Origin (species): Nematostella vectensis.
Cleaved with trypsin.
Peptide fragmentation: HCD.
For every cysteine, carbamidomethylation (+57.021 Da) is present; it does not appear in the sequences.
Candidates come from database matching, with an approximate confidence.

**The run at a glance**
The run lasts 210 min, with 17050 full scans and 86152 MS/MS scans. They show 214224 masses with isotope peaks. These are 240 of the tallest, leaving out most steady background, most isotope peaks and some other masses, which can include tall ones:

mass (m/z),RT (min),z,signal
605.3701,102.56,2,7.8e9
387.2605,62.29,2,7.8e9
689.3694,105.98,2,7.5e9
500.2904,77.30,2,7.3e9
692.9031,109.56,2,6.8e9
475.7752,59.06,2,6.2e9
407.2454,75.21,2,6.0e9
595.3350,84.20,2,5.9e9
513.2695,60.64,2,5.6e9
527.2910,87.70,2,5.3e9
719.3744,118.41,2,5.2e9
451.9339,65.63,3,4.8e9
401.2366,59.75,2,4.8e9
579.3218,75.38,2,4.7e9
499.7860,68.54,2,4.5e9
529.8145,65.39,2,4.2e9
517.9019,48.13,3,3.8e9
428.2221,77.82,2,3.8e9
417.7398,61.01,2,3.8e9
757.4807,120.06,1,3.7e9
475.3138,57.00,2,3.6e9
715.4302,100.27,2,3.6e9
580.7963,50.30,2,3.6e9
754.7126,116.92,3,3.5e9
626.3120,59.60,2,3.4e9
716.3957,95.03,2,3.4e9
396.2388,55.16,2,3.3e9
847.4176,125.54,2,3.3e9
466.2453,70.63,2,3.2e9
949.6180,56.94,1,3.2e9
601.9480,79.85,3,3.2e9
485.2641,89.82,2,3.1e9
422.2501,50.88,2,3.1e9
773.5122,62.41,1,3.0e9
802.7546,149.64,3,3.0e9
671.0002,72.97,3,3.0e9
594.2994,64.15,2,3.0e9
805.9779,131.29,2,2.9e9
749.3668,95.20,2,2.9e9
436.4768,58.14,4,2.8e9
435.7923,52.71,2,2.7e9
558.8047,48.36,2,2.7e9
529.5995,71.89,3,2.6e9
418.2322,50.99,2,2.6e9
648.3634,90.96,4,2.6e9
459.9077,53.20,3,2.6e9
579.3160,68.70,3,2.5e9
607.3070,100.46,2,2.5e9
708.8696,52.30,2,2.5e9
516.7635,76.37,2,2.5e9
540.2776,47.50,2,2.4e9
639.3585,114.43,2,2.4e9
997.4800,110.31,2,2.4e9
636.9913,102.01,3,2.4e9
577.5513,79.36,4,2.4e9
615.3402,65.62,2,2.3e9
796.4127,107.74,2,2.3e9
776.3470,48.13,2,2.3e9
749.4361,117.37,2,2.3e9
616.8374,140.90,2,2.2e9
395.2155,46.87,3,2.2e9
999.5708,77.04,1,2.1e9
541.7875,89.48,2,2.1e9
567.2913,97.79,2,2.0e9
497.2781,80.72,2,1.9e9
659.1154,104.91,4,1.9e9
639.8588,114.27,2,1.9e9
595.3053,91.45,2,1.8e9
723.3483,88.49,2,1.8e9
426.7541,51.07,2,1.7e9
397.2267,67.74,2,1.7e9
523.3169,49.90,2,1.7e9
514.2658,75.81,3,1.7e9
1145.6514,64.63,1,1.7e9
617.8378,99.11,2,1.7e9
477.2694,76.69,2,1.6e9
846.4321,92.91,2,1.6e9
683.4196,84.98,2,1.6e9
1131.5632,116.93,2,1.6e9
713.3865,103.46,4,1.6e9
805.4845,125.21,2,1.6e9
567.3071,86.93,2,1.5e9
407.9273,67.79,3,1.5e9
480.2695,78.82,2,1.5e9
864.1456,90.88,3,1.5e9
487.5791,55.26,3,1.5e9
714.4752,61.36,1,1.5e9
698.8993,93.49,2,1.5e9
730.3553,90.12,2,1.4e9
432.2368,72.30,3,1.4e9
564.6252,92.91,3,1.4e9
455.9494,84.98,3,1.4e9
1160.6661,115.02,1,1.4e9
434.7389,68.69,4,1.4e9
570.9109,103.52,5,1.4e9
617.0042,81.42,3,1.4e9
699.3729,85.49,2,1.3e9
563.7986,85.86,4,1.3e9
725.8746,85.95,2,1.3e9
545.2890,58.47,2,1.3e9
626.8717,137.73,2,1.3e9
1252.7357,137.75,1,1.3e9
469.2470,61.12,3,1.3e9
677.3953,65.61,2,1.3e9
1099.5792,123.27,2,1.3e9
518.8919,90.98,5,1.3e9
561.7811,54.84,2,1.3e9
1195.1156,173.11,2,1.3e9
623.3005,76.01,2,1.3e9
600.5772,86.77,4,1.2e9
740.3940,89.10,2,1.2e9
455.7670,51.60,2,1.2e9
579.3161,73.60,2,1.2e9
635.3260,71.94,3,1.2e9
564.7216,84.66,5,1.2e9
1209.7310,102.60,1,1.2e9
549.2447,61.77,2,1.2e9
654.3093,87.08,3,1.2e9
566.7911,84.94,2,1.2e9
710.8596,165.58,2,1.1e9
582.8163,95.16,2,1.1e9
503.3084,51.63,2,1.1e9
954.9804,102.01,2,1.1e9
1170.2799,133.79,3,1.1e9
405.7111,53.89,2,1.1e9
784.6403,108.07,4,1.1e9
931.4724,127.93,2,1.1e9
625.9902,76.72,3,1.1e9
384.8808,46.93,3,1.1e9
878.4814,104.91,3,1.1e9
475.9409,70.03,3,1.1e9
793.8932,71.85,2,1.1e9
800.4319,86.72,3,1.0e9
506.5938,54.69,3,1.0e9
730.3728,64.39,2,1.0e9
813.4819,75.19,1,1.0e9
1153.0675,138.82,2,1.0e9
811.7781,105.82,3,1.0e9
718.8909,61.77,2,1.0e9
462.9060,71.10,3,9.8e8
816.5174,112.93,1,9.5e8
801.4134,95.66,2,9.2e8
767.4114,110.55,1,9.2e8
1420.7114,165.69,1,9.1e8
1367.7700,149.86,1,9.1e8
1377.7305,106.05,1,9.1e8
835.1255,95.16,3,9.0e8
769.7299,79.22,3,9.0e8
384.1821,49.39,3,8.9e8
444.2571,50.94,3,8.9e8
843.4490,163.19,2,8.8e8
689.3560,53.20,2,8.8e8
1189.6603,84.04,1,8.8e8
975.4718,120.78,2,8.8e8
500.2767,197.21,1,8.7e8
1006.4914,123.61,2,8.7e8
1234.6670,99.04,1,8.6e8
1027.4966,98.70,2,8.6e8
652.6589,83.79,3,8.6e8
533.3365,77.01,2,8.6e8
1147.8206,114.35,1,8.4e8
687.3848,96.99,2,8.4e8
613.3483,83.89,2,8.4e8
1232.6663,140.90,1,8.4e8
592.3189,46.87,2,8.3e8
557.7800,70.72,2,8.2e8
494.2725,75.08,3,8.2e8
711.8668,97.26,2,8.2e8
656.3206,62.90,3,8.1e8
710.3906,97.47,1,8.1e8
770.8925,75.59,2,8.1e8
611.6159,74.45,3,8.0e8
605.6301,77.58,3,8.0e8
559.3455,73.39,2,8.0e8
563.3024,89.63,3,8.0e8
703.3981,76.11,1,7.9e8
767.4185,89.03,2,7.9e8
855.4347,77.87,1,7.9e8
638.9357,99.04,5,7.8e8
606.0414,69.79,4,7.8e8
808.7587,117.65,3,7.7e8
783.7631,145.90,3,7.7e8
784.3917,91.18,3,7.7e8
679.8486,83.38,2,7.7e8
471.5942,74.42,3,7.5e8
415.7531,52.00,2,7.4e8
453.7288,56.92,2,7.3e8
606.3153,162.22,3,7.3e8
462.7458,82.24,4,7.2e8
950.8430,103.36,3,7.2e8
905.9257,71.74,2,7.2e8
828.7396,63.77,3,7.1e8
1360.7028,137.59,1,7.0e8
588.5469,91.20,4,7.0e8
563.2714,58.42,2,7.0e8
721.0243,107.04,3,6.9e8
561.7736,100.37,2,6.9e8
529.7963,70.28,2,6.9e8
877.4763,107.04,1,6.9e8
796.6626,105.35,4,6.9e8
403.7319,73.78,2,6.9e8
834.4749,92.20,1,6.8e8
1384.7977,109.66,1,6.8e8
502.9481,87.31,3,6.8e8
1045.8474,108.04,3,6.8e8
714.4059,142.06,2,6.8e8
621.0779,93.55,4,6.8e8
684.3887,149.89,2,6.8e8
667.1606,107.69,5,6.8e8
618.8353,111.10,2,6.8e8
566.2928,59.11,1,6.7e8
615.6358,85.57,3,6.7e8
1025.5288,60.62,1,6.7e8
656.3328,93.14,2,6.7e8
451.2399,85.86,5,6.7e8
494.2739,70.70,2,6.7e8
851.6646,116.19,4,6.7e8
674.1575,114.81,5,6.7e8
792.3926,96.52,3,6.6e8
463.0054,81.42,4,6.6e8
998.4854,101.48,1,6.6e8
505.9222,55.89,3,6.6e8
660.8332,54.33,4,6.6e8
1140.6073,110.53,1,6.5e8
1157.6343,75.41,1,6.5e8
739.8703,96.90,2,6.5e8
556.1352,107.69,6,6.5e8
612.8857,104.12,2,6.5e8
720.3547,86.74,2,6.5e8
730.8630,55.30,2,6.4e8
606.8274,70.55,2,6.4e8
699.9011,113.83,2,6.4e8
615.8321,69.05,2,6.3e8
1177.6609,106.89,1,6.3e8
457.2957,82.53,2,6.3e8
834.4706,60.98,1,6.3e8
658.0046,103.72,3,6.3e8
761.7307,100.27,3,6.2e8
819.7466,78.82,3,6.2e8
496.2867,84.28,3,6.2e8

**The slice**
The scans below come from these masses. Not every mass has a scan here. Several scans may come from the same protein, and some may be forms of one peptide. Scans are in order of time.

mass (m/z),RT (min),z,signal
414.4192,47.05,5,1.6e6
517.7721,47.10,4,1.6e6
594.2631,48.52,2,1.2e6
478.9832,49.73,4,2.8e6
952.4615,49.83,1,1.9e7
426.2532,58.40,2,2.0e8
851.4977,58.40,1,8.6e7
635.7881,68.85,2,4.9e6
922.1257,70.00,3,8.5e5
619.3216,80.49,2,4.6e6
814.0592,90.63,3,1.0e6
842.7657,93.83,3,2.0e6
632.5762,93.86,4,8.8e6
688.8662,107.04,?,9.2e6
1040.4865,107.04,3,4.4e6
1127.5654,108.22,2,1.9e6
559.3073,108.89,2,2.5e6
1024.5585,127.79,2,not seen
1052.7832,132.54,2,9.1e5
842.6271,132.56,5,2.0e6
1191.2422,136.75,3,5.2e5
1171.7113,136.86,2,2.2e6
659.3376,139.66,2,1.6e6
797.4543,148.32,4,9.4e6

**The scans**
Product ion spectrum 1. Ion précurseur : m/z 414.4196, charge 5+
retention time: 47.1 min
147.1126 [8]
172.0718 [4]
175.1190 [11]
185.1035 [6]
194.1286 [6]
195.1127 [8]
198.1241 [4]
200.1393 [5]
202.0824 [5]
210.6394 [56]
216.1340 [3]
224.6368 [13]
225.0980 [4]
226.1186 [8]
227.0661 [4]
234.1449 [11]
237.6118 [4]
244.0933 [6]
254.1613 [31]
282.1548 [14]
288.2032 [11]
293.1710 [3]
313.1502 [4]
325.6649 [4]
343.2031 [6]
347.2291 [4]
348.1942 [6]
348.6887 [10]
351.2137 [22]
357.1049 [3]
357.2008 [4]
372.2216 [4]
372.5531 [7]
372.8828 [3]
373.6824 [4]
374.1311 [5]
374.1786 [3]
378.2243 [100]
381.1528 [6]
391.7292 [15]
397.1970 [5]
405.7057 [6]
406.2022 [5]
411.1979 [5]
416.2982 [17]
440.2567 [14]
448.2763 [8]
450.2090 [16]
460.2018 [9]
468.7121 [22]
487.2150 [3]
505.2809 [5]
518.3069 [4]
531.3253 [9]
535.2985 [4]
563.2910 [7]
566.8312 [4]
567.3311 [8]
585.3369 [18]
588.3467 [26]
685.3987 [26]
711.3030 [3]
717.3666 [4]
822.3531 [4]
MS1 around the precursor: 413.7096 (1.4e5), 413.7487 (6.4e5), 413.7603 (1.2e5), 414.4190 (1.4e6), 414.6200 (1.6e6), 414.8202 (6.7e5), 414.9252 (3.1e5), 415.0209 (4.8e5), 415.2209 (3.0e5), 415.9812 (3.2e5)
Interpretation: PQSHLSNGDPRPPPGDKLR
ID confidence: very high
Alternative assignments: none
From: Glutathione S-transferase omega (NEMVEDRAFT_v1g210927, A7SEA2)
Peak labels: 172.0718 = int NG | 175.1190 = y1 | 195.1127 = int PP | 198.1241 = a2 | 200.1393 = y3-NH3²⁺ | 202.0824 = int SN | 225.0980 = int SH | 226.1186 = b2 | 254.1613 = int PR | 288.2032 = y2 | 313.1502 = b3 | 325.6649 = b6²⁺ | 343.2031 = y6²⁺ | 351.2137 = int PRP | 373.6824 = b7-H2O²⁺ | 374.1311 = int SNGD | 374.1786 = b7-NH3²⁺ | 378.2243 = y10³⁺ | 391.7292 = y7²⁺ | 397.1970 = b11³⁺ | 411.1979 = b8²⁺ | 416.2982 = y3 | 440.2567 = y8²⁺ | 450.2090 = b4 | 460.2018 = b9-NH3²⁺ | 468.7121 = b9²⁺ | 518.3069 = y9²⁺ | 531.3253 = y4 | 535.2985 = a5 | 563.2910 = b5 | 566.8312 = y10²⁺ | 588.3467 = y5 | 685.3987 = y6

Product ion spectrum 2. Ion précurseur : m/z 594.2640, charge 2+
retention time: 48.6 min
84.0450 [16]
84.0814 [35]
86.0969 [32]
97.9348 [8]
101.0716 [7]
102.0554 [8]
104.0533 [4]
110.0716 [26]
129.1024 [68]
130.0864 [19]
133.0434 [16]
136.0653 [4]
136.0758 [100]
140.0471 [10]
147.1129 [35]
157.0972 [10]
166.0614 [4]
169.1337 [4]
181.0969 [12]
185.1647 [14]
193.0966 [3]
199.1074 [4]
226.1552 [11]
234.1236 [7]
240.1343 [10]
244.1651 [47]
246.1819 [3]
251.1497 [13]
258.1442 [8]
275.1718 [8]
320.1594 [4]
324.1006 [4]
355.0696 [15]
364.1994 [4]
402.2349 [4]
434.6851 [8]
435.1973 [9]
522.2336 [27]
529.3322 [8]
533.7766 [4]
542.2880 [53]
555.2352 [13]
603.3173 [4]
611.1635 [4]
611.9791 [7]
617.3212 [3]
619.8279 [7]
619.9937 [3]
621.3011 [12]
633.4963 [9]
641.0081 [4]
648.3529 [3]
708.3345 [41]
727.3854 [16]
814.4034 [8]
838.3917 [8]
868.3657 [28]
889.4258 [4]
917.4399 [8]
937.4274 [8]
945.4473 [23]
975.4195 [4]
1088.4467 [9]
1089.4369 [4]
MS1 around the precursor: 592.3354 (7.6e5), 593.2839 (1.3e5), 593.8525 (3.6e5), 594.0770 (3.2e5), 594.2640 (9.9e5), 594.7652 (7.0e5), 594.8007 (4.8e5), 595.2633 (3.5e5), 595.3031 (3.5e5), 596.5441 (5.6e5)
Interpretation: VGYCSVSCQK
ID confidence: very high
Alternative assignments: none
From: MYND-type domain-containing protein (NEMVEDRAFT_v1g196111, A7RER7)
Peak labels: 84.0450 = immonium Q-NH3 | 84.0814 = immonium K-NH3 | 101.0716 = immonium Q | 129.1024 = a2 | 130.0864 = y1-NH3 | 133.0434 = immonium C(cam) | 136.0758 = immonium Y | 147.1129 = y1 | 157.0972 = b2 | 258.1442 = y2-NH3 | 275.1718 = y2 | 320.1594 = b3 | 324.1006 = int YC | 434.6851 = y7²⁺ | 435.1973 = y3 | 522.2336 = y4 | 621.3011 = y5 | 708.3345 = y6 | 868.3657 = y7 | 1088.4467 = y9

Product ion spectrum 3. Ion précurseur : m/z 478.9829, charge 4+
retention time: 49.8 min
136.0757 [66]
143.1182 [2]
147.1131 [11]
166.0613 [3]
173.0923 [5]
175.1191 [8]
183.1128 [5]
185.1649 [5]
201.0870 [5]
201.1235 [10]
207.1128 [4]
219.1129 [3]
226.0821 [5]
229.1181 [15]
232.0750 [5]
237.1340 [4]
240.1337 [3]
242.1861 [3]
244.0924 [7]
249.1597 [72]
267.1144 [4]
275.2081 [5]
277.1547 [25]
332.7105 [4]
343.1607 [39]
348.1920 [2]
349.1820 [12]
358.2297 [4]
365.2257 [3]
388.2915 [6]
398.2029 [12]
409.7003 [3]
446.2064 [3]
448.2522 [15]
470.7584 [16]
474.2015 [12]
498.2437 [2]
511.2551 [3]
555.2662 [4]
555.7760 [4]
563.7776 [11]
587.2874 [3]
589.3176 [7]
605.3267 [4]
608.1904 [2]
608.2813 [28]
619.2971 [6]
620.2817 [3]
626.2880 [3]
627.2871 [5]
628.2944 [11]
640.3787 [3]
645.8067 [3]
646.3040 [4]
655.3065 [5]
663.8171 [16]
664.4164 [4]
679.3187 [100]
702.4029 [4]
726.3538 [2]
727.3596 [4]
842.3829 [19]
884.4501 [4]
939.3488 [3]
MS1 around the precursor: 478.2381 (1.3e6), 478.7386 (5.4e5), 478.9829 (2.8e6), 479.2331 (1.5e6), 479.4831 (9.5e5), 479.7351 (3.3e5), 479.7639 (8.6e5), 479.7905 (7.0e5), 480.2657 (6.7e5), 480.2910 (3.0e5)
Interpretation: VENMIAENQDEHDIKK
ID confidence: very high
Alternative assignments: none
From: Tubulin-specific chaperone A (NEMVEDRAFT_v1g184658, A7S1Y3)
Peak labels: 147.1131 = y1 | 201.1235 = a2 | 229.1181 = b2 | 275.2081 = y2 | 343.1607 = b3 | 388.2915 = y3 | 446.2064 = a4 | 474.2015 = b4 | 498.2437 = y8-NH3²⁺ | 555.2662 = y9-NH3²⁺ | 563.7776 = y9²⁺ | 587.2874 = b5 | 619.2971 = y10-H2O²⁺ | 628.2944 = y10²⁺ | 640.3787 = y5 | 655.3065 = y11-NH3²⁺ | 663.8171 = y11²⁺ | 884.4501 = y7

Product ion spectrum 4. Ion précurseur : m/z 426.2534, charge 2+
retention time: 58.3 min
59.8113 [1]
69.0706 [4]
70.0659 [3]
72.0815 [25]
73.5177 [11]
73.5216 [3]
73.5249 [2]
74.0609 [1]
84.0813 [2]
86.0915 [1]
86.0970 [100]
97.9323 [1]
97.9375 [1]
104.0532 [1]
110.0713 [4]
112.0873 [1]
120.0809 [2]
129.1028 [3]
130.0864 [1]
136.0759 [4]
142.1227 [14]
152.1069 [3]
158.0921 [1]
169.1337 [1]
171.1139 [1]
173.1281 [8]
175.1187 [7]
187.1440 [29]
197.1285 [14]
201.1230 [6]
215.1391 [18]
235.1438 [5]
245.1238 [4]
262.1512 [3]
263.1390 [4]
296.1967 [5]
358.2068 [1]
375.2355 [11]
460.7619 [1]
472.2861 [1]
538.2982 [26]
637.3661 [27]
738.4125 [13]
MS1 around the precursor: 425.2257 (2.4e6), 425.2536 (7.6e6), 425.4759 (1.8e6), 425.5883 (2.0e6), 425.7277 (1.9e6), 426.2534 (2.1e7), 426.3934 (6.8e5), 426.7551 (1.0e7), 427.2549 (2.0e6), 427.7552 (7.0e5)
Interpretation: ITVYISR
ID confidence: very high
Alternative assignments: none
From: Phospholipase A2 (NEMVEDRAFT_v1g199410, A7RMR9)
Peak labels: 72.0815 = immonium V | 74.0609 = immonium T | 86.0970 = immonium L/I | 112.0873 = immonium R-NH3 | 136.0759 = immonium Y | 158.0921 = y1-NH3 | 173.1281 = int TV-CO | 175.1187 = y1 | 187.1440 = a2 | 197.1285 = b2-H2O | 201.1230 = int TV | 215.1391 = b2 | 235.1438 = int VY-CO | 245.1238 = y2-NH3 | 262.1512 = y2 | 263.1390 = int VY | 296.1967 = b3-H2O | 358.2068 = y3-NH3 | 375.2355 = y3 | 538.2982 = y4 | 637.3661 = y5 | 738.4125 = y6

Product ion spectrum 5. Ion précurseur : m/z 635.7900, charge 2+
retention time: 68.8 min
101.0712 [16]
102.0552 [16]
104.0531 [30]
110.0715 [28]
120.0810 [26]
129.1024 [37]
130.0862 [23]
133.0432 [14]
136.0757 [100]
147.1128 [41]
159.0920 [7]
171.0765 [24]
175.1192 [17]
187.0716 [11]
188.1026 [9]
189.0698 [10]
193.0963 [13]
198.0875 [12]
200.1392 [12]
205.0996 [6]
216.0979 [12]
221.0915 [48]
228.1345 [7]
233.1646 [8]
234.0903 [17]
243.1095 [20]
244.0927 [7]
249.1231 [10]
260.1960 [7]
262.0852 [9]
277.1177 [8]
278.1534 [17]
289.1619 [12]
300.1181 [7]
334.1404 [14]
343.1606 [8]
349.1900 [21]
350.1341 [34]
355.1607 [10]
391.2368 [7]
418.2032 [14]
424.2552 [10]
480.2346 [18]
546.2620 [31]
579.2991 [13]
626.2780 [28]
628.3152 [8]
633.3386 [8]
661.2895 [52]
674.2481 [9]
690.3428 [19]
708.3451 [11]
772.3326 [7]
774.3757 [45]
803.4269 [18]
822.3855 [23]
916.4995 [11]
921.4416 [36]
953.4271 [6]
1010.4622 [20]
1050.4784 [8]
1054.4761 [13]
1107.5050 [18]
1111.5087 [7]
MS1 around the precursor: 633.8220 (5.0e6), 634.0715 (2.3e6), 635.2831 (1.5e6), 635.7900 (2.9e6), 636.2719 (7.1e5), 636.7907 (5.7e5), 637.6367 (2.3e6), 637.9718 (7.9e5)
Interpretation: QSTMNEVMAMK as its M+1 isotope
ID confidence: very high
Alternative assignments: none
From: MYND-type domain-containing protein (NEMVEDRAFT_v1g196111, A7RER7)
Peak labels: 101.0712 = a1 | 102.0552 = immonium E | 104.0531 = immonium M | 129.1024 = y1-H2O | 130.0862 = y1-NH3 | 147.1128 = y1 | 188.1026 = a2 | 198.0875 = b2-H2O | 216.0979 = b2 | 278.1534 = y2 | 300.1181 = b3-NH3 | 343.1606 = int NEV | 349.1900 = y3 | 480.2346 = y4 | 579.2991 = y5 | 626.2780 = p-H2O²⁺ | 674.2481 = b6-NH3 | 708.3451 = y6 | 772.3326 = b7-H2O | 822.3855 = y7 | 953.4271 = y8 | 1054.4761 = y9

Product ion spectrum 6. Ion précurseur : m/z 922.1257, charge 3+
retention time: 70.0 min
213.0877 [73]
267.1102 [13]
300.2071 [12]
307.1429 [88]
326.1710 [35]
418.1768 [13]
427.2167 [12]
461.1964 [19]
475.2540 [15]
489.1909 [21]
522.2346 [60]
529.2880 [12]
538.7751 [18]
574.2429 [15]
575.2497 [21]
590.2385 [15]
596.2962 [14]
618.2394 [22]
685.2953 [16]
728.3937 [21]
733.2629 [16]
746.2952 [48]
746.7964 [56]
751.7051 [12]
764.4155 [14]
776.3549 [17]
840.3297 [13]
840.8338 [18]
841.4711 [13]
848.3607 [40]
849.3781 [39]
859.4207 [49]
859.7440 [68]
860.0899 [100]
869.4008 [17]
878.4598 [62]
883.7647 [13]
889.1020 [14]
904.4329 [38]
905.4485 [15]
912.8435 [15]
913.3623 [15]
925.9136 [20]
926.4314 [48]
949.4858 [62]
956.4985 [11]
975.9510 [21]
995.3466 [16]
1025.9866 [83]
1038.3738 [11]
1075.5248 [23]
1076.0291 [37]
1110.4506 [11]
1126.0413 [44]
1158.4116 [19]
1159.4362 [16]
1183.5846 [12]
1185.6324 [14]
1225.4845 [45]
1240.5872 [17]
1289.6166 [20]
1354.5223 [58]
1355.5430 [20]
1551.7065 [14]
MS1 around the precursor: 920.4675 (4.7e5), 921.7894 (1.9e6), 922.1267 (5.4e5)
Interpretation: KSDLGNIIDTQANSEDIGQTSDSVKK as its M+1 isotope
ID confidence: moderate
Alternative assignments: none
From: MYND-type domain-containing protein (NEMVEDRAFT_v1g196111, A7RER7), if the peptide is right
Peak labels: 427.2167 = b4-NH3 | 475.2540 = y9²⁺ | 529.2880 = b10²⁺ | 728.3937 = b7 | 764.4155 = y7 | 841.4711 = b8 | 904.4329 = y17²⁺ | 949.4858 = y9 | 956.4985 = b9 | 1185.6324 = b11 | 1289.6166 = y12-NH3

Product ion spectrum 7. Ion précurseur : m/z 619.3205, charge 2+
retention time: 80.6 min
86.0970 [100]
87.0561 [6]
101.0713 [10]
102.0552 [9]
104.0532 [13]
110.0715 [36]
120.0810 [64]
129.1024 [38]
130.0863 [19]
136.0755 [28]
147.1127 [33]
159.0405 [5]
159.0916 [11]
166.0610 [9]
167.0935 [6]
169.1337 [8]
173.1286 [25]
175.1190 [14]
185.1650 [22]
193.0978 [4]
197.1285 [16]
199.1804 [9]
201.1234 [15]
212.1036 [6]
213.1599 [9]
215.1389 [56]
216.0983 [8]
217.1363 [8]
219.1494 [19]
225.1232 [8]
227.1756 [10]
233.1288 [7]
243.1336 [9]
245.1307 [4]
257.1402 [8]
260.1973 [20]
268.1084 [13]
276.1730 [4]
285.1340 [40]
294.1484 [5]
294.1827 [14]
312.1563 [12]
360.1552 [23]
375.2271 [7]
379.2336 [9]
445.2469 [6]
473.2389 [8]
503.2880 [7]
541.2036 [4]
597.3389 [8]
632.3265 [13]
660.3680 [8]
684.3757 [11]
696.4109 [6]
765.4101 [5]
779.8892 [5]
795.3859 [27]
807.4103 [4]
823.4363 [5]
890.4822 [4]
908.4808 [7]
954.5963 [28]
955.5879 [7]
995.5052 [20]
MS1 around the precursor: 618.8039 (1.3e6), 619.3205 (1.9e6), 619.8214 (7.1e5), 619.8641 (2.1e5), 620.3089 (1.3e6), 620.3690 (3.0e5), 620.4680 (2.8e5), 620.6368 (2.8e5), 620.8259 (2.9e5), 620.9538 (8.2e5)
Interpretation: ELSLYENELK
ID confidence: very high
Alternative assignments: none
From: Glutathione S-transferase omega (NEMVEDRAFT_v1g210927, A7SEA2)
Peak labels: 86.0970 = immonium L/I | 87.0561 = immonium N | 102.0552 = a1 | 129.1024 = y1-H2O | 130.0863 = y1-NH3 | 136.0755 = immonium Y | 147.1127 = y1 | 215.1389 = a2 | 225.1232 = b2-H2O | 243.1336 = b2 | 260.1973 = y2 | 312.1563 = b3-H2O | 503.2880 = y4 | 632.3265 = y5 | 795.3859 = y6 | 908.4808 = y7 | 995.5052 = y8

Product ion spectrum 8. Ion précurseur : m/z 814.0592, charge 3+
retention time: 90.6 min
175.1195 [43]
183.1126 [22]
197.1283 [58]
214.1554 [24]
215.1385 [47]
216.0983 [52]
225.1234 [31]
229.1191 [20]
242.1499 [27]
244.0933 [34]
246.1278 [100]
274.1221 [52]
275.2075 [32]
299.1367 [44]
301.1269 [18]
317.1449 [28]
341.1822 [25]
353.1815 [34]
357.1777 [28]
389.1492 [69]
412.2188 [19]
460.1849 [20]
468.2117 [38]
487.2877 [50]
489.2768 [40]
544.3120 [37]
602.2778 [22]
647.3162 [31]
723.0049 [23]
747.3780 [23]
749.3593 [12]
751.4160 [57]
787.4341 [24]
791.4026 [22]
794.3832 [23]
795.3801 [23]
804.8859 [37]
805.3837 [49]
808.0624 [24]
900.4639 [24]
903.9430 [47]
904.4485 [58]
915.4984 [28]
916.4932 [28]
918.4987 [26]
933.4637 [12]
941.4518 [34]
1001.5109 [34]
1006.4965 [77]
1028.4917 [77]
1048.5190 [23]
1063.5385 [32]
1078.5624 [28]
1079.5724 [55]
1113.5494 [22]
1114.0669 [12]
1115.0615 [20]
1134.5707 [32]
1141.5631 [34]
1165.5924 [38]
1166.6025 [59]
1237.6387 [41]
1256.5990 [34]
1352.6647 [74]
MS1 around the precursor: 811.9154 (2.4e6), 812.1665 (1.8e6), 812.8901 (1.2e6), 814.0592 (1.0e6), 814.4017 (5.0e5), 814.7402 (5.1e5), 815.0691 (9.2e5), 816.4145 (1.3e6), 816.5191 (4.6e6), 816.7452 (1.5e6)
Interpretation: QLFEDPESPYVTDASTELNKR as its M+1 isotope
ID confidence: high
Alternative assignments: none
From: Ankyrin repeat domain-containing protein 45 (NEMVEDRAFT_v1g236489, A7RMV9)
Peak labels: 175.1195 = y1 | 214.1554 = a2 | 225.1234 = b2-NH3 | 242.1499 = b2 | 747.3780 = y13²⁺ | 903.9430 = y16²⁺ | 904.4485 = y16²⁺+i | 918.4987 = y8 | 1134.5707 = y10

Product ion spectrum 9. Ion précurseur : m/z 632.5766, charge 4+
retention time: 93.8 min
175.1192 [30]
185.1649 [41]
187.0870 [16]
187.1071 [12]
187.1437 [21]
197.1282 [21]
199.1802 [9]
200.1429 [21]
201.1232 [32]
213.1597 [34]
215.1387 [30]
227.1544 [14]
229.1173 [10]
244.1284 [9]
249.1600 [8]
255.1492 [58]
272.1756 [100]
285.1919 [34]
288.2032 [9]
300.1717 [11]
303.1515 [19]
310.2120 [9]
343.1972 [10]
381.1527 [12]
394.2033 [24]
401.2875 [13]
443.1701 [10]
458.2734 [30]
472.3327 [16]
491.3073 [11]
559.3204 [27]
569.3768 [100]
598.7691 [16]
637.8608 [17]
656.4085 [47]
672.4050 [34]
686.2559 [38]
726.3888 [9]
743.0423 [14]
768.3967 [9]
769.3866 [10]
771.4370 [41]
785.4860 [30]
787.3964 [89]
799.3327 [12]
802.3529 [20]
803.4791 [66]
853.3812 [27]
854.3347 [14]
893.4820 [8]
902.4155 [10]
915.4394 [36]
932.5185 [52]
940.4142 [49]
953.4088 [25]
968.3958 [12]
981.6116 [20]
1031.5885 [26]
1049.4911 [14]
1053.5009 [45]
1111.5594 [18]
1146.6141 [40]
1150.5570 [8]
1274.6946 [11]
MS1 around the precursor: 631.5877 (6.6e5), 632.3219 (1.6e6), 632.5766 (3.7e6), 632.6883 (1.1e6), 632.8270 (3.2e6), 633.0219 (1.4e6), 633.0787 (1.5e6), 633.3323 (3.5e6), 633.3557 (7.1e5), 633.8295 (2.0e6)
Interpretation: WISSMHQDPAVKDVEFSPALLR as its M+1 isotope
ID confidence: very high
Alternative assignments: none
From: Glutathione S-transferase omega (NEMVEDRAFT_v1g210927, A7SEA2)
Peak labels: 175.1192 = y1 | 272.1756 = a2 | 285.1919 = y5²⁺ | 288.2032 = y2 | 300.1717 = b2 | 343.1972 = int VKD | 381.1527 = int HQD | 401.2875 = y3 | 443.1701 = int SSMH | 569.3768 = y5 | 637.8608 = y11²⁺ | 656.4085 = y6 | 743.0423 = y20³⁺ | 771.4370 = y14²⁺ | 803.4791 = y7 | 932.5185 = y8 | 968.3958 = b8-NH3 | 1031.5885 = y9 | 1146.6141 = y10

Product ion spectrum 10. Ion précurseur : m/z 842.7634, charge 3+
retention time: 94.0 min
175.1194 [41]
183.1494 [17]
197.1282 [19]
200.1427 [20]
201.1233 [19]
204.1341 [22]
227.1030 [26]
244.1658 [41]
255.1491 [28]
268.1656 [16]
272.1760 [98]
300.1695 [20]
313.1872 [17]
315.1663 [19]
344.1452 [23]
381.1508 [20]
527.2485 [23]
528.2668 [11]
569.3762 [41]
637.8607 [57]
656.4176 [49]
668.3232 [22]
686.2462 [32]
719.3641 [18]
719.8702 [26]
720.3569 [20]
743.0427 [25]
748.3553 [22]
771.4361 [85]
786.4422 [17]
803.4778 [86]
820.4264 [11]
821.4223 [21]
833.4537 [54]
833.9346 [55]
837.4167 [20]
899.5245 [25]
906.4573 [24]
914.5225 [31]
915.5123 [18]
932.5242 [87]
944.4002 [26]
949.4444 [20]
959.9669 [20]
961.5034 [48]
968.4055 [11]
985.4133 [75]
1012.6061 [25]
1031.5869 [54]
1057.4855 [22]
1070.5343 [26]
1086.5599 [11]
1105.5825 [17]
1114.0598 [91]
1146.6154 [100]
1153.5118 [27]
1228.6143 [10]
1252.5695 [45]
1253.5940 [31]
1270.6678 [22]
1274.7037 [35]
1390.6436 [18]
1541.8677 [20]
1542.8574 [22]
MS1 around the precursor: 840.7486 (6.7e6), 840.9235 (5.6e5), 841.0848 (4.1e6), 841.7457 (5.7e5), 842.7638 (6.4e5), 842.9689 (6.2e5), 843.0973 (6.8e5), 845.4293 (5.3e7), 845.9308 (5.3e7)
Interpretation: WISSMHQDPAVKDVEFSPALLR
ID confidence: very high
Alternative assignments: none
From: Glutathione S-transferase omega (NEMVEDRAFT_v1g210927, A7SEA2)
Peak labels: 175.1194 = y1 | 201.1233 = int IS | 268.1656 = int PAV | 272.1760 = a2 | 300.1695 = b2 | 344.1452 = int DVE | 381.1508 = int HQD | 569.3762 = y5 | 637.8607 = y11²⁺ | 656.4176 = y6 | 743.0427 = y20³⁺ | 748.3553 = b13²⁺ | 771.4361 = y14²⁺ | 786.4422 = y7-NH3 | 803.4778 = y7 | 820.4264 = y15-NH3²⁺ | 914.5225 = y8-H2O | 932.5242 = y8 | 961.5034 = y17²⁺ | 968.4055 = b8-NH3 | 985.4133 = b8 | 1031.5869 = y9 | 1070.5343 = y19²⁺ | 1114.0598 = y20²⁺ | 1146.6154 = y10 | 1153.5118 = b10 | 1252.5695 = b11 | 1274.7037 = y11 | 1541.8677 = y14

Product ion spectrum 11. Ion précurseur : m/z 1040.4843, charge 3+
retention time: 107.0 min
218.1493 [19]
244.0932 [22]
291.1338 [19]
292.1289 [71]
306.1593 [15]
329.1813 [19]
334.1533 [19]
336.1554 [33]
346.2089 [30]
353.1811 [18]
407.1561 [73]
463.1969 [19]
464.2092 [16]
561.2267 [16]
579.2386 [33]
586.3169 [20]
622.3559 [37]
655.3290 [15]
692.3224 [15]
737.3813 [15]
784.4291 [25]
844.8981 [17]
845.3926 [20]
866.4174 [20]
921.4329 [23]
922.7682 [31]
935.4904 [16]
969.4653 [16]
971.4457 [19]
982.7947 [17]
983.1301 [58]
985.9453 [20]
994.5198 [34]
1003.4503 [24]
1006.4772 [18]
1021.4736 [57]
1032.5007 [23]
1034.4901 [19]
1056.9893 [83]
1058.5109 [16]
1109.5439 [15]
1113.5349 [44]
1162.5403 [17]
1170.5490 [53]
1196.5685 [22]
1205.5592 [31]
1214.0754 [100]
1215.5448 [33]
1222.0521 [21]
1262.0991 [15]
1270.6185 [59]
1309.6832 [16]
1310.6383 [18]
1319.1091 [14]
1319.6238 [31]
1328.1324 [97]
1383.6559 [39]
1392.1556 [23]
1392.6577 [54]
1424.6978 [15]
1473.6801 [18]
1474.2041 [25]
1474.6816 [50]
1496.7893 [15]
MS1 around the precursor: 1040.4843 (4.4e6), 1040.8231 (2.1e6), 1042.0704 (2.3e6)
Interpretation: TAYQDLSNLAAECEKDLSDKEDYIQAK as its M+1 isotope
ID confidence: high
Alternative assignments: none
From: Tubulin-specific chaperone A (NEMVEDRAFT_v1g184658, A7S1Y3)
Peak labels: 218.1493 = y2 | 244.0932 = int QD | 292.1289 = int YQ | 329.1813 = y3-NH3 | 336.1554 = b3 | 346.2089 = y3 | 407.1561 = int YQD | 464.2092 = b4 | 561.2267 = b5-H2O | 579.2386 = b5 | 622.3559 = y5 | 655.3290 = y11²⁺ | 692.3224 = b6 | 737.3813 = y6 | 866.4174 = y7 | 921.4329 = y15²⁺ | 982.7947 = y25³⁺ | 983.1301 = y25³⁺+i | 985.9453 = y16²⁺ | 994.5198 = y8 | 1006.4772 = b9 | 1021.4736 = y17²⁺ | 1034.4901 = p-NH3³⁺ | 1056.9893 = y18²⁺ | 1109.5439 = y9 | 1113.5349 = y19²⁺ | 1170.5490 = y20²⁺ | 1196.5685 = y10 | 1205.5592 = y21-NH3²⁺ | 1214.0754 = y21²⁺ | 1262.0991 = y22-NH3²⁺ | 1270.6185 = y22²⁺ | 1309.6832 = y11 | 1319.1091 = y23-H2O²⁺ | 1319.6238 = y23-NH3²⁺ | 1328.1324 = y23²⁺ | 1383.6559 = y24-NH3²⁺ | 1392.1556 = y24²⁺ | 1392.6577 = y24²⁺+i | 1424.6978 = y12 | 1473.6801 = y25²⁺

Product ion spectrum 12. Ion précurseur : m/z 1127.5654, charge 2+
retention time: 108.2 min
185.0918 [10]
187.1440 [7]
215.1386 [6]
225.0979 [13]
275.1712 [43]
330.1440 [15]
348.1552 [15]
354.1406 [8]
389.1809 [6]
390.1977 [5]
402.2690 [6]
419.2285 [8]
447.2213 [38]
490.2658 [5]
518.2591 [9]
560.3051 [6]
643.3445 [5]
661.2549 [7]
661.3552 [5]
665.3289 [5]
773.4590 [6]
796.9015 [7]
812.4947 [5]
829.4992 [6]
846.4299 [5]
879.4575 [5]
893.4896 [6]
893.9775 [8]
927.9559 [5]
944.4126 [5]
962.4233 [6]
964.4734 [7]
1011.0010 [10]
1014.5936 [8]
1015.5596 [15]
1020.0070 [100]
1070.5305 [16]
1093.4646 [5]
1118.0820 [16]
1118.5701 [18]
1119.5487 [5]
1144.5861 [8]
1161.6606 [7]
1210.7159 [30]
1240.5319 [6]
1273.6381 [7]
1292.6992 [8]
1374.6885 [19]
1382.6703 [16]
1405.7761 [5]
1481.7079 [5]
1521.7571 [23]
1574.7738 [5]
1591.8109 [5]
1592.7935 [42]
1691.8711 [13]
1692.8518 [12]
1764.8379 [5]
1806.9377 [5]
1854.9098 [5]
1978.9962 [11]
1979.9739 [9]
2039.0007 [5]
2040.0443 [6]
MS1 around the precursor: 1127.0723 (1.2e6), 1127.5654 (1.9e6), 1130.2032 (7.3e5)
Interpretation: SHESGYSTLMFGALSGNIGVVK
ID confidence: high
Alternative assignments: none
From: MYND-type domain-containing protein (NEMVEDRAFT_v1g196111, A7RER7)
Peak labels: 225.0979 = b2 | 354.1406 = b3 | 402.2690 = y4 | 661.2549 = b6 | 773.4590 = y8 | 944.4126 = b9-H2O | 962.4233 = b9 | 1014.5936 = y11 | 1093.4646 = b10 | 1118.5701 = p-H2O²⁺ | 1161.6606 = y12 | 1240.5319 = b11 | 1292.6992 = y13 | 1405.7761 = y14
Probably mixed in: ITPSYVAFTEEGERLIGDGAK [z=2] - 215.1386 = b2 | 275.1712 = y3 | 390.1977 = y4 | 447.2213 = y5 | 560.3051 = y6 | 661.3552 = b6 | 879.4575 = b8 | 1273.6381 = y12 | 1374.6885 = y13 | 1521.7571 = y14 | 1592.7935 = y15 | 1854.9098 = y17 | 2039.0007 = y19

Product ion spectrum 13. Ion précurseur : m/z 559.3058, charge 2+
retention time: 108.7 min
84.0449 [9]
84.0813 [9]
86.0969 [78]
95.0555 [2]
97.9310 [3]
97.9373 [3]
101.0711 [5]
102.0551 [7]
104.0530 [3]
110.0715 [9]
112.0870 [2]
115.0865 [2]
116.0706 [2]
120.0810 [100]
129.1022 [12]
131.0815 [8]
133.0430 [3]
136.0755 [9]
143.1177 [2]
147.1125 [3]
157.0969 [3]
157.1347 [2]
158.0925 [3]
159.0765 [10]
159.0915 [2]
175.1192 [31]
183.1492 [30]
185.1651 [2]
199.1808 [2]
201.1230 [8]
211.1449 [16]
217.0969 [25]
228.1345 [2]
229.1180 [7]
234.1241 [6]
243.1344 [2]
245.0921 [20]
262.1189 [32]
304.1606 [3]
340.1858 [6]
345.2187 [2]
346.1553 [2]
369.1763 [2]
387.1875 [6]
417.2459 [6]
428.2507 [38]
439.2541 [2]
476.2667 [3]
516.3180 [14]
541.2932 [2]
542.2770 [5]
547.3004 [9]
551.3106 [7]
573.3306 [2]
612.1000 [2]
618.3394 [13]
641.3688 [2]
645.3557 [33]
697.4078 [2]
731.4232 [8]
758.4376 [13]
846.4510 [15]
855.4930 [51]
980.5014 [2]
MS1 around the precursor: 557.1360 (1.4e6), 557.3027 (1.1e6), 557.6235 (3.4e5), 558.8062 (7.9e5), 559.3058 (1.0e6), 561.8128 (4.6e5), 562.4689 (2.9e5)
Interpretation: SAIDLAAMLGR
ID confidence: very high
Alternative assignments: none
From: Ankyrin repeat domain-containing protein 45 (NEMVEDRAFT_v1g236489, A7RMV9)
Peak labels: 86.0969 = immonium L/I | 104.0530 = immonium M | 112.0870 = immonium R-NH3 | 131.0815 = a2 | 158.0925 = y1-NH3 | 159.0765 = b2 | 175.1192 = y1 | 369.1763 = b4-H2O | 387.1875 = b4 | 476.2667 = y4 | 547.3004 = y5 | 618.3394 = y6 | 731.4232 = y7 | 846.4510 = y8
Probably mixed in: FNPLEVLER [z=2] - 262.1189 = b2 | 304.1606 = y2 | 417.2459 = y3 | 516.3180 = y4 | 645.3557 = y5 | 758.4376 = y6 | 855.4930 = y7

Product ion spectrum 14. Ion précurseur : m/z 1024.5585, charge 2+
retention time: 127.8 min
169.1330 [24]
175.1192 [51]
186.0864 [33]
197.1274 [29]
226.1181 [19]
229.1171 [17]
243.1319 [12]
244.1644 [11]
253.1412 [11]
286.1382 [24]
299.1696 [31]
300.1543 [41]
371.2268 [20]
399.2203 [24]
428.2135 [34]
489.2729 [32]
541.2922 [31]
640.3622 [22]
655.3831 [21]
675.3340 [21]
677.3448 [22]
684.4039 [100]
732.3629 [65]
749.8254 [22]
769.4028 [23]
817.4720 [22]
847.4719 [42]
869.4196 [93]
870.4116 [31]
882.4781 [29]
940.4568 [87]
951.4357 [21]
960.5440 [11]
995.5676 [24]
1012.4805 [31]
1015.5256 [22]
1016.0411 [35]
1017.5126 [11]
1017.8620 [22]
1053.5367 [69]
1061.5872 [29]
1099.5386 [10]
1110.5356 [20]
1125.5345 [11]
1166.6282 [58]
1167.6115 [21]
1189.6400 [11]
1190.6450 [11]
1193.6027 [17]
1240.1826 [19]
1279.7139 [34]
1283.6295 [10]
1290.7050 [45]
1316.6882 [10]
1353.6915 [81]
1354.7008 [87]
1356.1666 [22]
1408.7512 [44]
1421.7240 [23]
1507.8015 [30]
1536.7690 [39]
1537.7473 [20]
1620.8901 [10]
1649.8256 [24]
Interpretation: GQIEIVELLLAHGADINSR
ID confidence: very high
Alternative assignments: none
From: MYND-type domain-containing protein (NEMVEDRAFT_v1g196111, A7RER7)
Peak labels: 175.1192 = y1 | 186.0864 = b2 | 229.1171 = int VE | 243.1319 = int IE | 299.1696 = b3 | 300.1543 = int ADI | 428.2135 = b4 | 489.2729 = y4 | 541.2922 = b5 | 640.3622 = b6 | 675.3340 = y6 | 732.3629 = y7 | 769.4028 = b7 | 869.4196 = y8 | 882.4781 = b8 | 940.4568 = y9 | 995.5676 = b9 | 1016.0411 = p-NH3²⁺ | 1053.5367 = y10 | 1166.6282 = y11 | 1279.7139 = y12 | 1408.7512 = y13 | 1507.8015 = y14 | 1620.8901 = y15

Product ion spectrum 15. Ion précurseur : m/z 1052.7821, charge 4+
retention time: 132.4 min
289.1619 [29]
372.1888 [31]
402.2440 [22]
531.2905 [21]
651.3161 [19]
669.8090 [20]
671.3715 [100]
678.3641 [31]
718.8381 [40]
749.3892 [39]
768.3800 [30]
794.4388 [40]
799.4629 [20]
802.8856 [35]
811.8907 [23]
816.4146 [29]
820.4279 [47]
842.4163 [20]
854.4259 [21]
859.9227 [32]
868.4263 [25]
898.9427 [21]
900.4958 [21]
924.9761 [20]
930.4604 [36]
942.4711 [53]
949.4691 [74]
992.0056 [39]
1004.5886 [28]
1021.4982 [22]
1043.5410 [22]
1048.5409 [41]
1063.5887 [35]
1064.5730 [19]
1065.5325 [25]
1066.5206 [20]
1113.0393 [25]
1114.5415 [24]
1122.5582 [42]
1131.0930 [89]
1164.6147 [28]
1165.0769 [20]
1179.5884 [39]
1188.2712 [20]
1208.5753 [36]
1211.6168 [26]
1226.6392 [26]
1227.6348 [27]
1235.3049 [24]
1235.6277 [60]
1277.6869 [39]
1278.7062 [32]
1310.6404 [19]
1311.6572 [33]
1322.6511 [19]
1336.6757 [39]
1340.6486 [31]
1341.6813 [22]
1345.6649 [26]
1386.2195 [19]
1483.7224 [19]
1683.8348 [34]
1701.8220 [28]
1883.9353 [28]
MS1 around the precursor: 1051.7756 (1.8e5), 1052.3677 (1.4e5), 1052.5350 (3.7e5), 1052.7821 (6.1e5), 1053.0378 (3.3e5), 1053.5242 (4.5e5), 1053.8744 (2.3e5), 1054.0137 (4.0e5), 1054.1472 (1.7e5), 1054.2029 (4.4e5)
Interpretation: TAAQMAAFVGHHDVVSLIN[+0.9840]NFVSIDDLNYYTKPQGLEK as its M+1 isotope
ID confidence: low
Alternative assignments: TAAQMAAFVGHHDVVSLINNFVSIDDLNYYTKPQGLEK as its M+2 isotope (very low); TAAQMAAFVGHHDVVSLINN[+0.9840]FVSIDDLNYYTKPQGLEK as its M+1 isotope (very low)
From: MYND-type domain-containing protein (NEMVEDRAFT_v1g196111, A7RER7)
Peak labels for the leading candidate: 372.1888 = b4 | 671.3715 = y6 | 718.8381 = b14²⁺ | 768.3800 = b15²⁺ | 799.4629 = y7 | 802.8856 = b16-H2O²⁺ | 811.8907 = b16²⁺ | 842.4163 = y14²⁺ | 859.9227 = b17-NH3²⁺ | 868.4263 = b17²⁺ | 898.9427 = y15²⁺ | 924.9761 = b18²⁺ | 930.4604 = b10-H2O | 942.4711 = y16²⁺ | 992.0056 = y17²⁺ | 1063.5887 = y9 | 1065.5325 = y18²⁺ | 1113.0393 = b21²⁺ | 1122.5582 = y19²⁺ | 1179.5884 = b32³⁺ | 1188.2712 = y31³⁺ | 1226.6392 = y10 | 1227.6348 = y21-H2O²⁺ | 1235.6277 = y33³⁺ | 1311.6572 = b25-NH3²⁺ | 1322.6511 = y11-H2O | 1336.6757 = y23²⁺ | 1345.6649 = y36³⁺ | 1386.2195 = y24²⁺ | 1683.8348 = y14 | 1883.9353 = y16

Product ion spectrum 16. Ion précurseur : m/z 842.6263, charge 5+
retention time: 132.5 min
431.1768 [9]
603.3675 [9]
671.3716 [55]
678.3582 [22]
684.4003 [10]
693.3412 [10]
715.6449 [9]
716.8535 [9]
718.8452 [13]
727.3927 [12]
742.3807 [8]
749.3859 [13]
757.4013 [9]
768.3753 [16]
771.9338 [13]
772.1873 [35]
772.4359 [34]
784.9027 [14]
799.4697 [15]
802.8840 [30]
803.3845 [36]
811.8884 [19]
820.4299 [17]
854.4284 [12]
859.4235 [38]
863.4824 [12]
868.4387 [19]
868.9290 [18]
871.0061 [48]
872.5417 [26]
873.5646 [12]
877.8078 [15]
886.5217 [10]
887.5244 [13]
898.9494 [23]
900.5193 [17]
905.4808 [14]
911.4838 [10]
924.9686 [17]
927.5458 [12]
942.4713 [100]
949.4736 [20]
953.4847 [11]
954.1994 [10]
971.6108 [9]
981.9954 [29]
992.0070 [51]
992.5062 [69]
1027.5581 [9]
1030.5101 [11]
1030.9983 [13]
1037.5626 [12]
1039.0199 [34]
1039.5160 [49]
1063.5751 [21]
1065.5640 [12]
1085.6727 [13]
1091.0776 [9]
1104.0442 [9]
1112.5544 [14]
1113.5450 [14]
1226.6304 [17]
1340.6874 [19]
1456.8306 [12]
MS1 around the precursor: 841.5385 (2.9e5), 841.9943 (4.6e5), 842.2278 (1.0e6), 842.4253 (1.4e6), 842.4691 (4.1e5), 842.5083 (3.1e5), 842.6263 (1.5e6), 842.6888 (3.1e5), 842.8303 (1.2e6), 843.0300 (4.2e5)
Interpretation: TAAQMAAFVGHHDVVSLINNFVSIDDLNYYTKPQGLEK as its M+3 isotope
ID confidence: high
Alternative assignments: none
From: MYND-type domain-containing protein (NEMVEDRAFT_v1g196111, A7RER7)
Peak labels: 431.1768 = int SIDD | 671.3716 = y6 | 718.8452 = b14²⁺ | 727.3927 = y12²⁺ | 768.3753 = b15²⁺ | 784.9027 = y13²⁺ | 799.4697 = y7 | 802.8840 = b16-H2O²⁺ | 803.3845 = b16-NH3²⁺ | 811.8884 = b16²⁺ | 859.4235 = b17-H2O²⁺ | 868.4387 = b17²⁺ | 898.9494 = y15²⁺ | 900.5193 = y8 | 924.9686 = b18²⁺ | 942.4713 = y16²⁺ | 981.9954 = b19²⁺ | 992.0070 = y17²⁺ | 992.5062 = y17²⁺+i | 1030.5101 = b20-NH3²⁺ | 1039.0199 = b20²⁺ | 1039.5160 = b20²⁺+i | 1063.5751 = y9 | 1104.0442 = b21-NH3²⁺ | 1112.5544 = b21²⁺ | 1113.5450 = y19-H2O²⁺ | 1226.6304 = y10 | 1340.6874 = y11

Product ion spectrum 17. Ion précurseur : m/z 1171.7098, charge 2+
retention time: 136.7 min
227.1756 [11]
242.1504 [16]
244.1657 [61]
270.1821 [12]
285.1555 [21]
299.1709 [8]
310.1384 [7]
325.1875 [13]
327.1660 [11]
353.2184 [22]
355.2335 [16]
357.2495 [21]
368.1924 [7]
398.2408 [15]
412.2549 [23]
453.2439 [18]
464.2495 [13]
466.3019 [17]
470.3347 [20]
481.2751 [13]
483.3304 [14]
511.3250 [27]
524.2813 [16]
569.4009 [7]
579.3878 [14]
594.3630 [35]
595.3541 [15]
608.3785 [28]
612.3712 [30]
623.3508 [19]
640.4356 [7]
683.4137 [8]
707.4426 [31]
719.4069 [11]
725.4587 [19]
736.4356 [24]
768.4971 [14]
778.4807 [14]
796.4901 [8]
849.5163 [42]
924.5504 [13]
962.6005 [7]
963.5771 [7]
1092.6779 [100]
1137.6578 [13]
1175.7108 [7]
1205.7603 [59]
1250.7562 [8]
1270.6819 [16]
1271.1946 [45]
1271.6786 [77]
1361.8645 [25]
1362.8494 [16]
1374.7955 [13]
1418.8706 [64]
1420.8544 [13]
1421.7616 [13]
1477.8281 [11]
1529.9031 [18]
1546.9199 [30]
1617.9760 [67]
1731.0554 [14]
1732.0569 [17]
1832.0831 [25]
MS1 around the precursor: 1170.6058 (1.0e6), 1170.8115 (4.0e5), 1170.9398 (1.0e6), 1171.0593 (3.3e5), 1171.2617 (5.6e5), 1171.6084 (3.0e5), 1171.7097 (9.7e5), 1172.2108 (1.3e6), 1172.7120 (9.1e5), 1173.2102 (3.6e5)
Interpretation: LLQGVTIAQGGVLPNIQAVLLPK
ID confidence: very high
Alternative assignments: none
From: Histone H2A (NEMVEDRAFT_v1g177240, A7RFQ0)
Peak labels: 227.1756 = b2 | 242.1504 = int LQ | 244.1657 = y2 | 270.1821 = int GVL | 285.1555 = int QGV | 299.1709 = int LQG | 325.1875 = int LPN | 355.2335 = b3 | 357.2495 = y3 | 398.2408 = int LQGV | 412.2549 = b4 | 453.2439 = int PNIQ | 470.3347 = y4 | 483.3304 = a5 | 511.3250 = b5 | 524.2813 = int PNIQA | 569.4009 = y5 | 594.3630 = b6-H2O | 612.3712 = b6 | 623.3508 = int PNIQAV | 640.4356 = y6 | 707.4426 = b7-H2O | 725.4587 = b7 | 768.4971 = y7 | 778.4807 = b8-H2O | 796.4901 = b8 | 924.5504 = b9 | 1092.6779 = y10 | 1137.6578 = b12 | 1205.7603 = y11 | 1250.7562 = b13 | 1361.8645 = y13 | 1418.8706 = y14 | 1529.9031 = y15-NH3 | 1546.9199 = y15 | 1617.9760 = y16 | 1731.0554 = y17 | 1732.0569 = y17+i | 1832.0831 = y18

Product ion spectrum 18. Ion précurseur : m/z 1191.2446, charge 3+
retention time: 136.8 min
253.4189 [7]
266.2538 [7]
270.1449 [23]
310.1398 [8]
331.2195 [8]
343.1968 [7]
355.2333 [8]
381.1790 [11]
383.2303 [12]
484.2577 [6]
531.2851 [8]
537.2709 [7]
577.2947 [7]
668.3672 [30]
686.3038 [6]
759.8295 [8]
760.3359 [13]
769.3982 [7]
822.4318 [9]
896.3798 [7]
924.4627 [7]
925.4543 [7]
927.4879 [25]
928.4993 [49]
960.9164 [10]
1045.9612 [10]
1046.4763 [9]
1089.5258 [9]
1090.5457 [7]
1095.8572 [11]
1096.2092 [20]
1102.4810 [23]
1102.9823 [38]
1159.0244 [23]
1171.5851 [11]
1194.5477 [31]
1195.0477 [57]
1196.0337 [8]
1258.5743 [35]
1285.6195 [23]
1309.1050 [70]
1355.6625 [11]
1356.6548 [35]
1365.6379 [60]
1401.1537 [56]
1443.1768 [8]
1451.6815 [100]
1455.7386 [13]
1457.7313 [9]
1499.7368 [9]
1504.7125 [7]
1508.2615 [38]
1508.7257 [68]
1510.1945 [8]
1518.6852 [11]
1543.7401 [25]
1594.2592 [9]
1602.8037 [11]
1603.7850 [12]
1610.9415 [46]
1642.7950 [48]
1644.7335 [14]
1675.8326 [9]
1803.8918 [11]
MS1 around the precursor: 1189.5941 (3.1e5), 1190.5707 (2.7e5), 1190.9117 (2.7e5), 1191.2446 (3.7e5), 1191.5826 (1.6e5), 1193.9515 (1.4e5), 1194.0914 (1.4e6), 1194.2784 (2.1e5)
Interpretation: GVEPTALTALTQAINGLQSADFSNACYVCGERR as its M+2 isotope
ID confidence: high
Alternative assignments: none
From: MYND-type domain-containing protein (NEMVEDRAFT_v1g196111, A7RER7)
Peak labels: 270.1449 = int PTA | 331.2195 = y2 | 343.1968 = int LTQ | 383.2303 = int PTAL | 537.2709 = b6-H2O | 668.3672 = b7 | 686.3038 = y11²⁺ | 759.8295 = y12²⁺ | 760.3359 = y12²⁺+i | 769.3982 = b8 | 822.4318 = b9-H2O | 896.3798 = y15²⁺ | 1102.4810 = y19²⁺ | 1102.9823 = y19²⁺+i | 1159.0244 = y20²⁺ | 1194.5477 = y21²⁺ | 1195.0477 = y21²⁺+i | 1258.5743 = y22²⁺ | 1309.1050 = y23²⁺ | 1365.6379 = y24²⁺ | 1401.1537 = y25²⁺ | 1443.1768 = y26-NH3²⁺ | 1451.6815 = y26²⁺ | 1543.7401 = y28²⁺ | 1594.2592 = y29²⁺ | 1642.7950 = y30²⁺

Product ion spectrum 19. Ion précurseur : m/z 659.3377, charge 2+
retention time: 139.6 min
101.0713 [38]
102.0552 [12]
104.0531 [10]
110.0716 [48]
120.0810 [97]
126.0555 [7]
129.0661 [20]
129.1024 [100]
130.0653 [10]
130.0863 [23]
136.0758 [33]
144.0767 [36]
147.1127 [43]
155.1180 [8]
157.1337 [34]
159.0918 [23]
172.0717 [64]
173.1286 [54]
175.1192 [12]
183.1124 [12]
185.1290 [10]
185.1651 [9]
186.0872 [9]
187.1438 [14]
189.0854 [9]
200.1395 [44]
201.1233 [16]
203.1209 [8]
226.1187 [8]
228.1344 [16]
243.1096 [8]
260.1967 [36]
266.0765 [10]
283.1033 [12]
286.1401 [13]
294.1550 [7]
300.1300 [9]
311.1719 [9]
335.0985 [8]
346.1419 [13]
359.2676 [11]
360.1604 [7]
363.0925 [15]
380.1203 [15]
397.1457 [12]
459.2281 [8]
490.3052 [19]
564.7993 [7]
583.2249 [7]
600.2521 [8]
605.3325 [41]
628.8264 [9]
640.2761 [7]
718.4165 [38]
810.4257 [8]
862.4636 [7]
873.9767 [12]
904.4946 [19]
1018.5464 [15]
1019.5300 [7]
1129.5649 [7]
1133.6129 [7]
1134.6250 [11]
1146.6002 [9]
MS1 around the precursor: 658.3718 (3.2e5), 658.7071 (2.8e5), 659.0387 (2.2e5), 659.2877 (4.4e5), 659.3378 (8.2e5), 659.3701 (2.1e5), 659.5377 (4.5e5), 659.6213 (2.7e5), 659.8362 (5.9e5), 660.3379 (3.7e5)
Interpretation: [+43.0058]-QQNWIDMVLK
ID confidence: high
Alternative assignments: none
From: Phospholipase A2 (NEMVEDRAFT_v1g199410, A7RMR9)
Peak labels: 101.0713 = immonium Q | 104.0531 = immonium M | 129.1024 = y1-H2O | 130.0863 = y1-NH3 | 144.0767 = a1 | 147.1127 = y1 | 159.0918 = immonium W | 172.0717 = b1 | 260.1967 = y2 | 283.1033 = b2-NH3 | 300.1300 = b2 | 346.1419 = int DMV | 359.2676 = y3 | 360.1604 = int IDM | 397.1457 = b3-NH3 | 459.2281 = int IDMV | 490.3052 = y4 | 564.7993 = y9-H2O²⁺ | 583.2249 = b4-NH3 | 600.2521 = b4 | 605.3325 = y5 | 718.4165 = y6 | 904.4946 = y7 | 1018.5464 = y8 | 1129.5649 = y9-NH3 | 1146.6002 = y9

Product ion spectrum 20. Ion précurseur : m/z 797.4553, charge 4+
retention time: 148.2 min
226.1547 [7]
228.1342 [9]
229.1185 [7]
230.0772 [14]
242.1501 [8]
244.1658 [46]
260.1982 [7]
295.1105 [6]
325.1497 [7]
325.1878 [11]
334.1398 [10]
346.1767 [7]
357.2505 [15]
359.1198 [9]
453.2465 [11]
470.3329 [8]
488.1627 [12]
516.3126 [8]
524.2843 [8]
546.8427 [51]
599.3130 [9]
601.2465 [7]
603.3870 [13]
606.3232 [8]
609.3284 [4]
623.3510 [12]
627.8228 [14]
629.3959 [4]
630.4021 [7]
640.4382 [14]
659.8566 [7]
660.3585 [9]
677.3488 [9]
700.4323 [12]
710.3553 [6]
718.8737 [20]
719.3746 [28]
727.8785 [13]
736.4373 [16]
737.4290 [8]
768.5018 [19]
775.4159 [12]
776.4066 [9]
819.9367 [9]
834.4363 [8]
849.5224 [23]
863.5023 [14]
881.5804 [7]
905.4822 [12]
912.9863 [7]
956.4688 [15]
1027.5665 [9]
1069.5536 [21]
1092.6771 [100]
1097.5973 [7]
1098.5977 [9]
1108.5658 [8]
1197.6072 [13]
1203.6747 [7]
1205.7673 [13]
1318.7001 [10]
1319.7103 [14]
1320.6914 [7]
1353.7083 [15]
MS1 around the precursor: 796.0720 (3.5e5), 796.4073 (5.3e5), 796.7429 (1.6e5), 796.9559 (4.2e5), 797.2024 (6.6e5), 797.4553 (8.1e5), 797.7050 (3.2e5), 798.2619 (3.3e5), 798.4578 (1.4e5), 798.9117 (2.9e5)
Interpretation: NDEELNKLLQGVTIAQGGVLPNIQAVLLPK as its M+2 isotope
ID confidence: very high
Alternative assignments: none
From: Histone H2A (NEMVEDRAFT_v1g177240, A7RFQ0)
Peak labels: 226.1547 = y2-H2O | 228.1342 = int LN | 230.0772 = b2 | 242.1501 = int LQ | 244.1658 = y2 | 325.1878 = int LPN | 357.2505 = y3 | 359.1198 = b3 | 453.2465 = int PNIQ | 470.3329 = y4 | 488.1627 = b4 | 524.2843 = int PNIQA | 546.8427 = y10²⁺ | 599.3130 = b10²⁺ | 601.2465 = b5 | 603.3870 = y11²⁺ | 623.3510 = int PNIQAV | 627.8228 = b11²⁺ | 640.4382 = y6 | 677.3488 = b12²⁺ | 718.8737 = b13-H2O²⁺ | 719.3746 = b13-NH3²⁺ | 727.8785 = b13²⁺ | 768.5018 = y7 | 775.4159 = b14-H2O²⁺ | 819.9367 = b15²⁺ | 881.5804 = y8 | 956.4688 = b8 | 1069.5536 = b9 | 1092.6771 = y10 | 1197.6072 = b10 | 1205.7673 = y11 | 1353.7083 = b12

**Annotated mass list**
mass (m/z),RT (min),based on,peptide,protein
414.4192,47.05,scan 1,PQSHLSNGDPRPPPGDKLR,Glutathione S-transferase omega (A7SEA2)
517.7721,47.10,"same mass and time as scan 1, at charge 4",PQSHLSNGDPRPPPGDKLR,Glutathione S-transferase omega (A7SEA2)
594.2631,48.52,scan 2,VGYCSVSCQK,MYND-type domain-containing protein (A7RER7)
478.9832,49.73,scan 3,VENMIAENQDEHDIKK,Tubulin-specific chaperone A (A7S1Y3)
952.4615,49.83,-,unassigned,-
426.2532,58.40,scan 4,ITVYISR,Phospholipase A2 (A7RMR9)
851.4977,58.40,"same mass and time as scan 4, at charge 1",ITVYISR,Phospholipase A2 (A7RMR9)
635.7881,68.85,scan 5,QSTMNEVMAMK as its M+1 isotope,MYND-type domain-containing protein (A7RER7)
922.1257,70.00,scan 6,KSDLGNIIDTQANSEDIGQTSDSVKK as its M+1 isotope (uncertain),"MYND-type domain-containing protein (A7RER7), if the peptide is right"
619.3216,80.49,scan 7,ELSLYENELK,Glutathione S-transferase omega (A7SEA2)
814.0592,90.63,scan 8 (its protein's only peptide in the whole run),QLFEDPESPYVTDASTELNKR as its M+1 isotope,Ankyrin repeat domain-containing protein 45 (A7RMV9) (rests on one peptide)
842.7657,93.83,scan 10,WISSMHQDPAVKDVEFSPALLR,Glutathione S-transferase omega (A7SEA2)
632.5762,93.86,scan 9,WISSMHQDPAVKDVEFSPALLR as its M+1 isotope,Glutathione S-transferase omega (A7SEA2)
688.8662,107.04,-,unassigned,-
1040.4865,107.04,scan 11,TAYQDLSNLAAECEKDLSDKEDYIQAK as its M+1 isotope,Tubulin-specific chaperone A (A7S1Y3)
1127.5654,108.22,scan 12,SHESGYSTLMFGALSGNIGVVK,MYND-type domain-containing protein (A7RER7)
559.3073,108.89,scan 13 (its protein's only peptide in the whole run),SAIDLAAMLGR,Ankyrin repeat domain-containing protein 45 (A7RMV9) (rests on one peptide)
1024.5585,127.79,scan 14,GQIEIVELLLAHGADINSR,MYND-type domain-containing protein (A7RER7)
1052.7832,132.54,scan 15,TAAQMAAFVGHHDVVSLIN[+0.9840]NFVSIDDLNYYTKPQGLEK as its M+1 isotope (uncertain),MYND-type domain-containing protein (A7RER7)
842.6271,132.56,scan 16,TAAQMAAFVGHHDVVSLINNFVSIDDLNYYTKPQGLEK as its M+3 isotope,MYND-type domain-containing protein (A7RER7)
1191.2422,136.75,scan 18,GVEPTALTALTQAINGLQSADFSNACYVCGERR as its M+2 isotope,MYND-type domain-containing protein (A7RER7)
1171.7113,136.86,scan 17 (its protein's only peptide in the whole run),LLQGVTIAQGGVLPNIQAVLLPK,Histone H2A (A7RFQ0) (rests on one peptide)
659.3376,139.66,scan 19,[+43.0058]-QQNWIDMVLK,Phospholipase A2 (A7RMR9)
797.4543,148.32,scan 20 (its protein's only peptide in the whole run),NDEELNKLLQGVTIAQGGVLPNIQAVLLPK as its M+2 isotope,Histone H2A (A7RFQ0) (rests on one peptide)

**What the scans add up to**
- Scans 1, 7, 9 and 10: 3 peptides of Glutathione S-transferase omega (NEMVEDRAFT_v1g210927, A7SEA2). These scans cover residues 2-20, 185-194 and 238-259 of its 277 residues.
- Scans 2, 5, 12, 14, 15, 16 and 18: 6 peptides of MYND-type domain-containing protein (NEMVEDRAFT_v1g196111, A7RER7). These scans cover residues 52-92, 110-147, 204-214, 290-322 and 333-342 of its 430 residues. Scan 6 may belong here too.
- Scans 3 and 11: 2 peptides of Tubulin-specific chaperone A (NEMVEDRAFT_v1g184658, A7S1Y3). These scans cover residues 40-55 and 76-102 of its 112 residues.
- Scans 4 and 19: 2 peptides of Phospholipase A2 (NEMVEDRAFT_v1g199410, A7RMR9). These scans cover residues 6-12 and 22-31 of its 563 residues.
- Scans 8 and 13: 2 peptides of Ankyrin repeat domain-containing protein 45 (NEMVEDRAFT_v1g236489, A7RMV9). These scans cover residues 19-39 and 45-55 of its 221 residues.
- Scans 17 and 20: 2 peptides of Histone H2A (NEMVEDRAFT_v1g177240, A7RFQ0). These scans cover residues 89-118 of its 140 residues.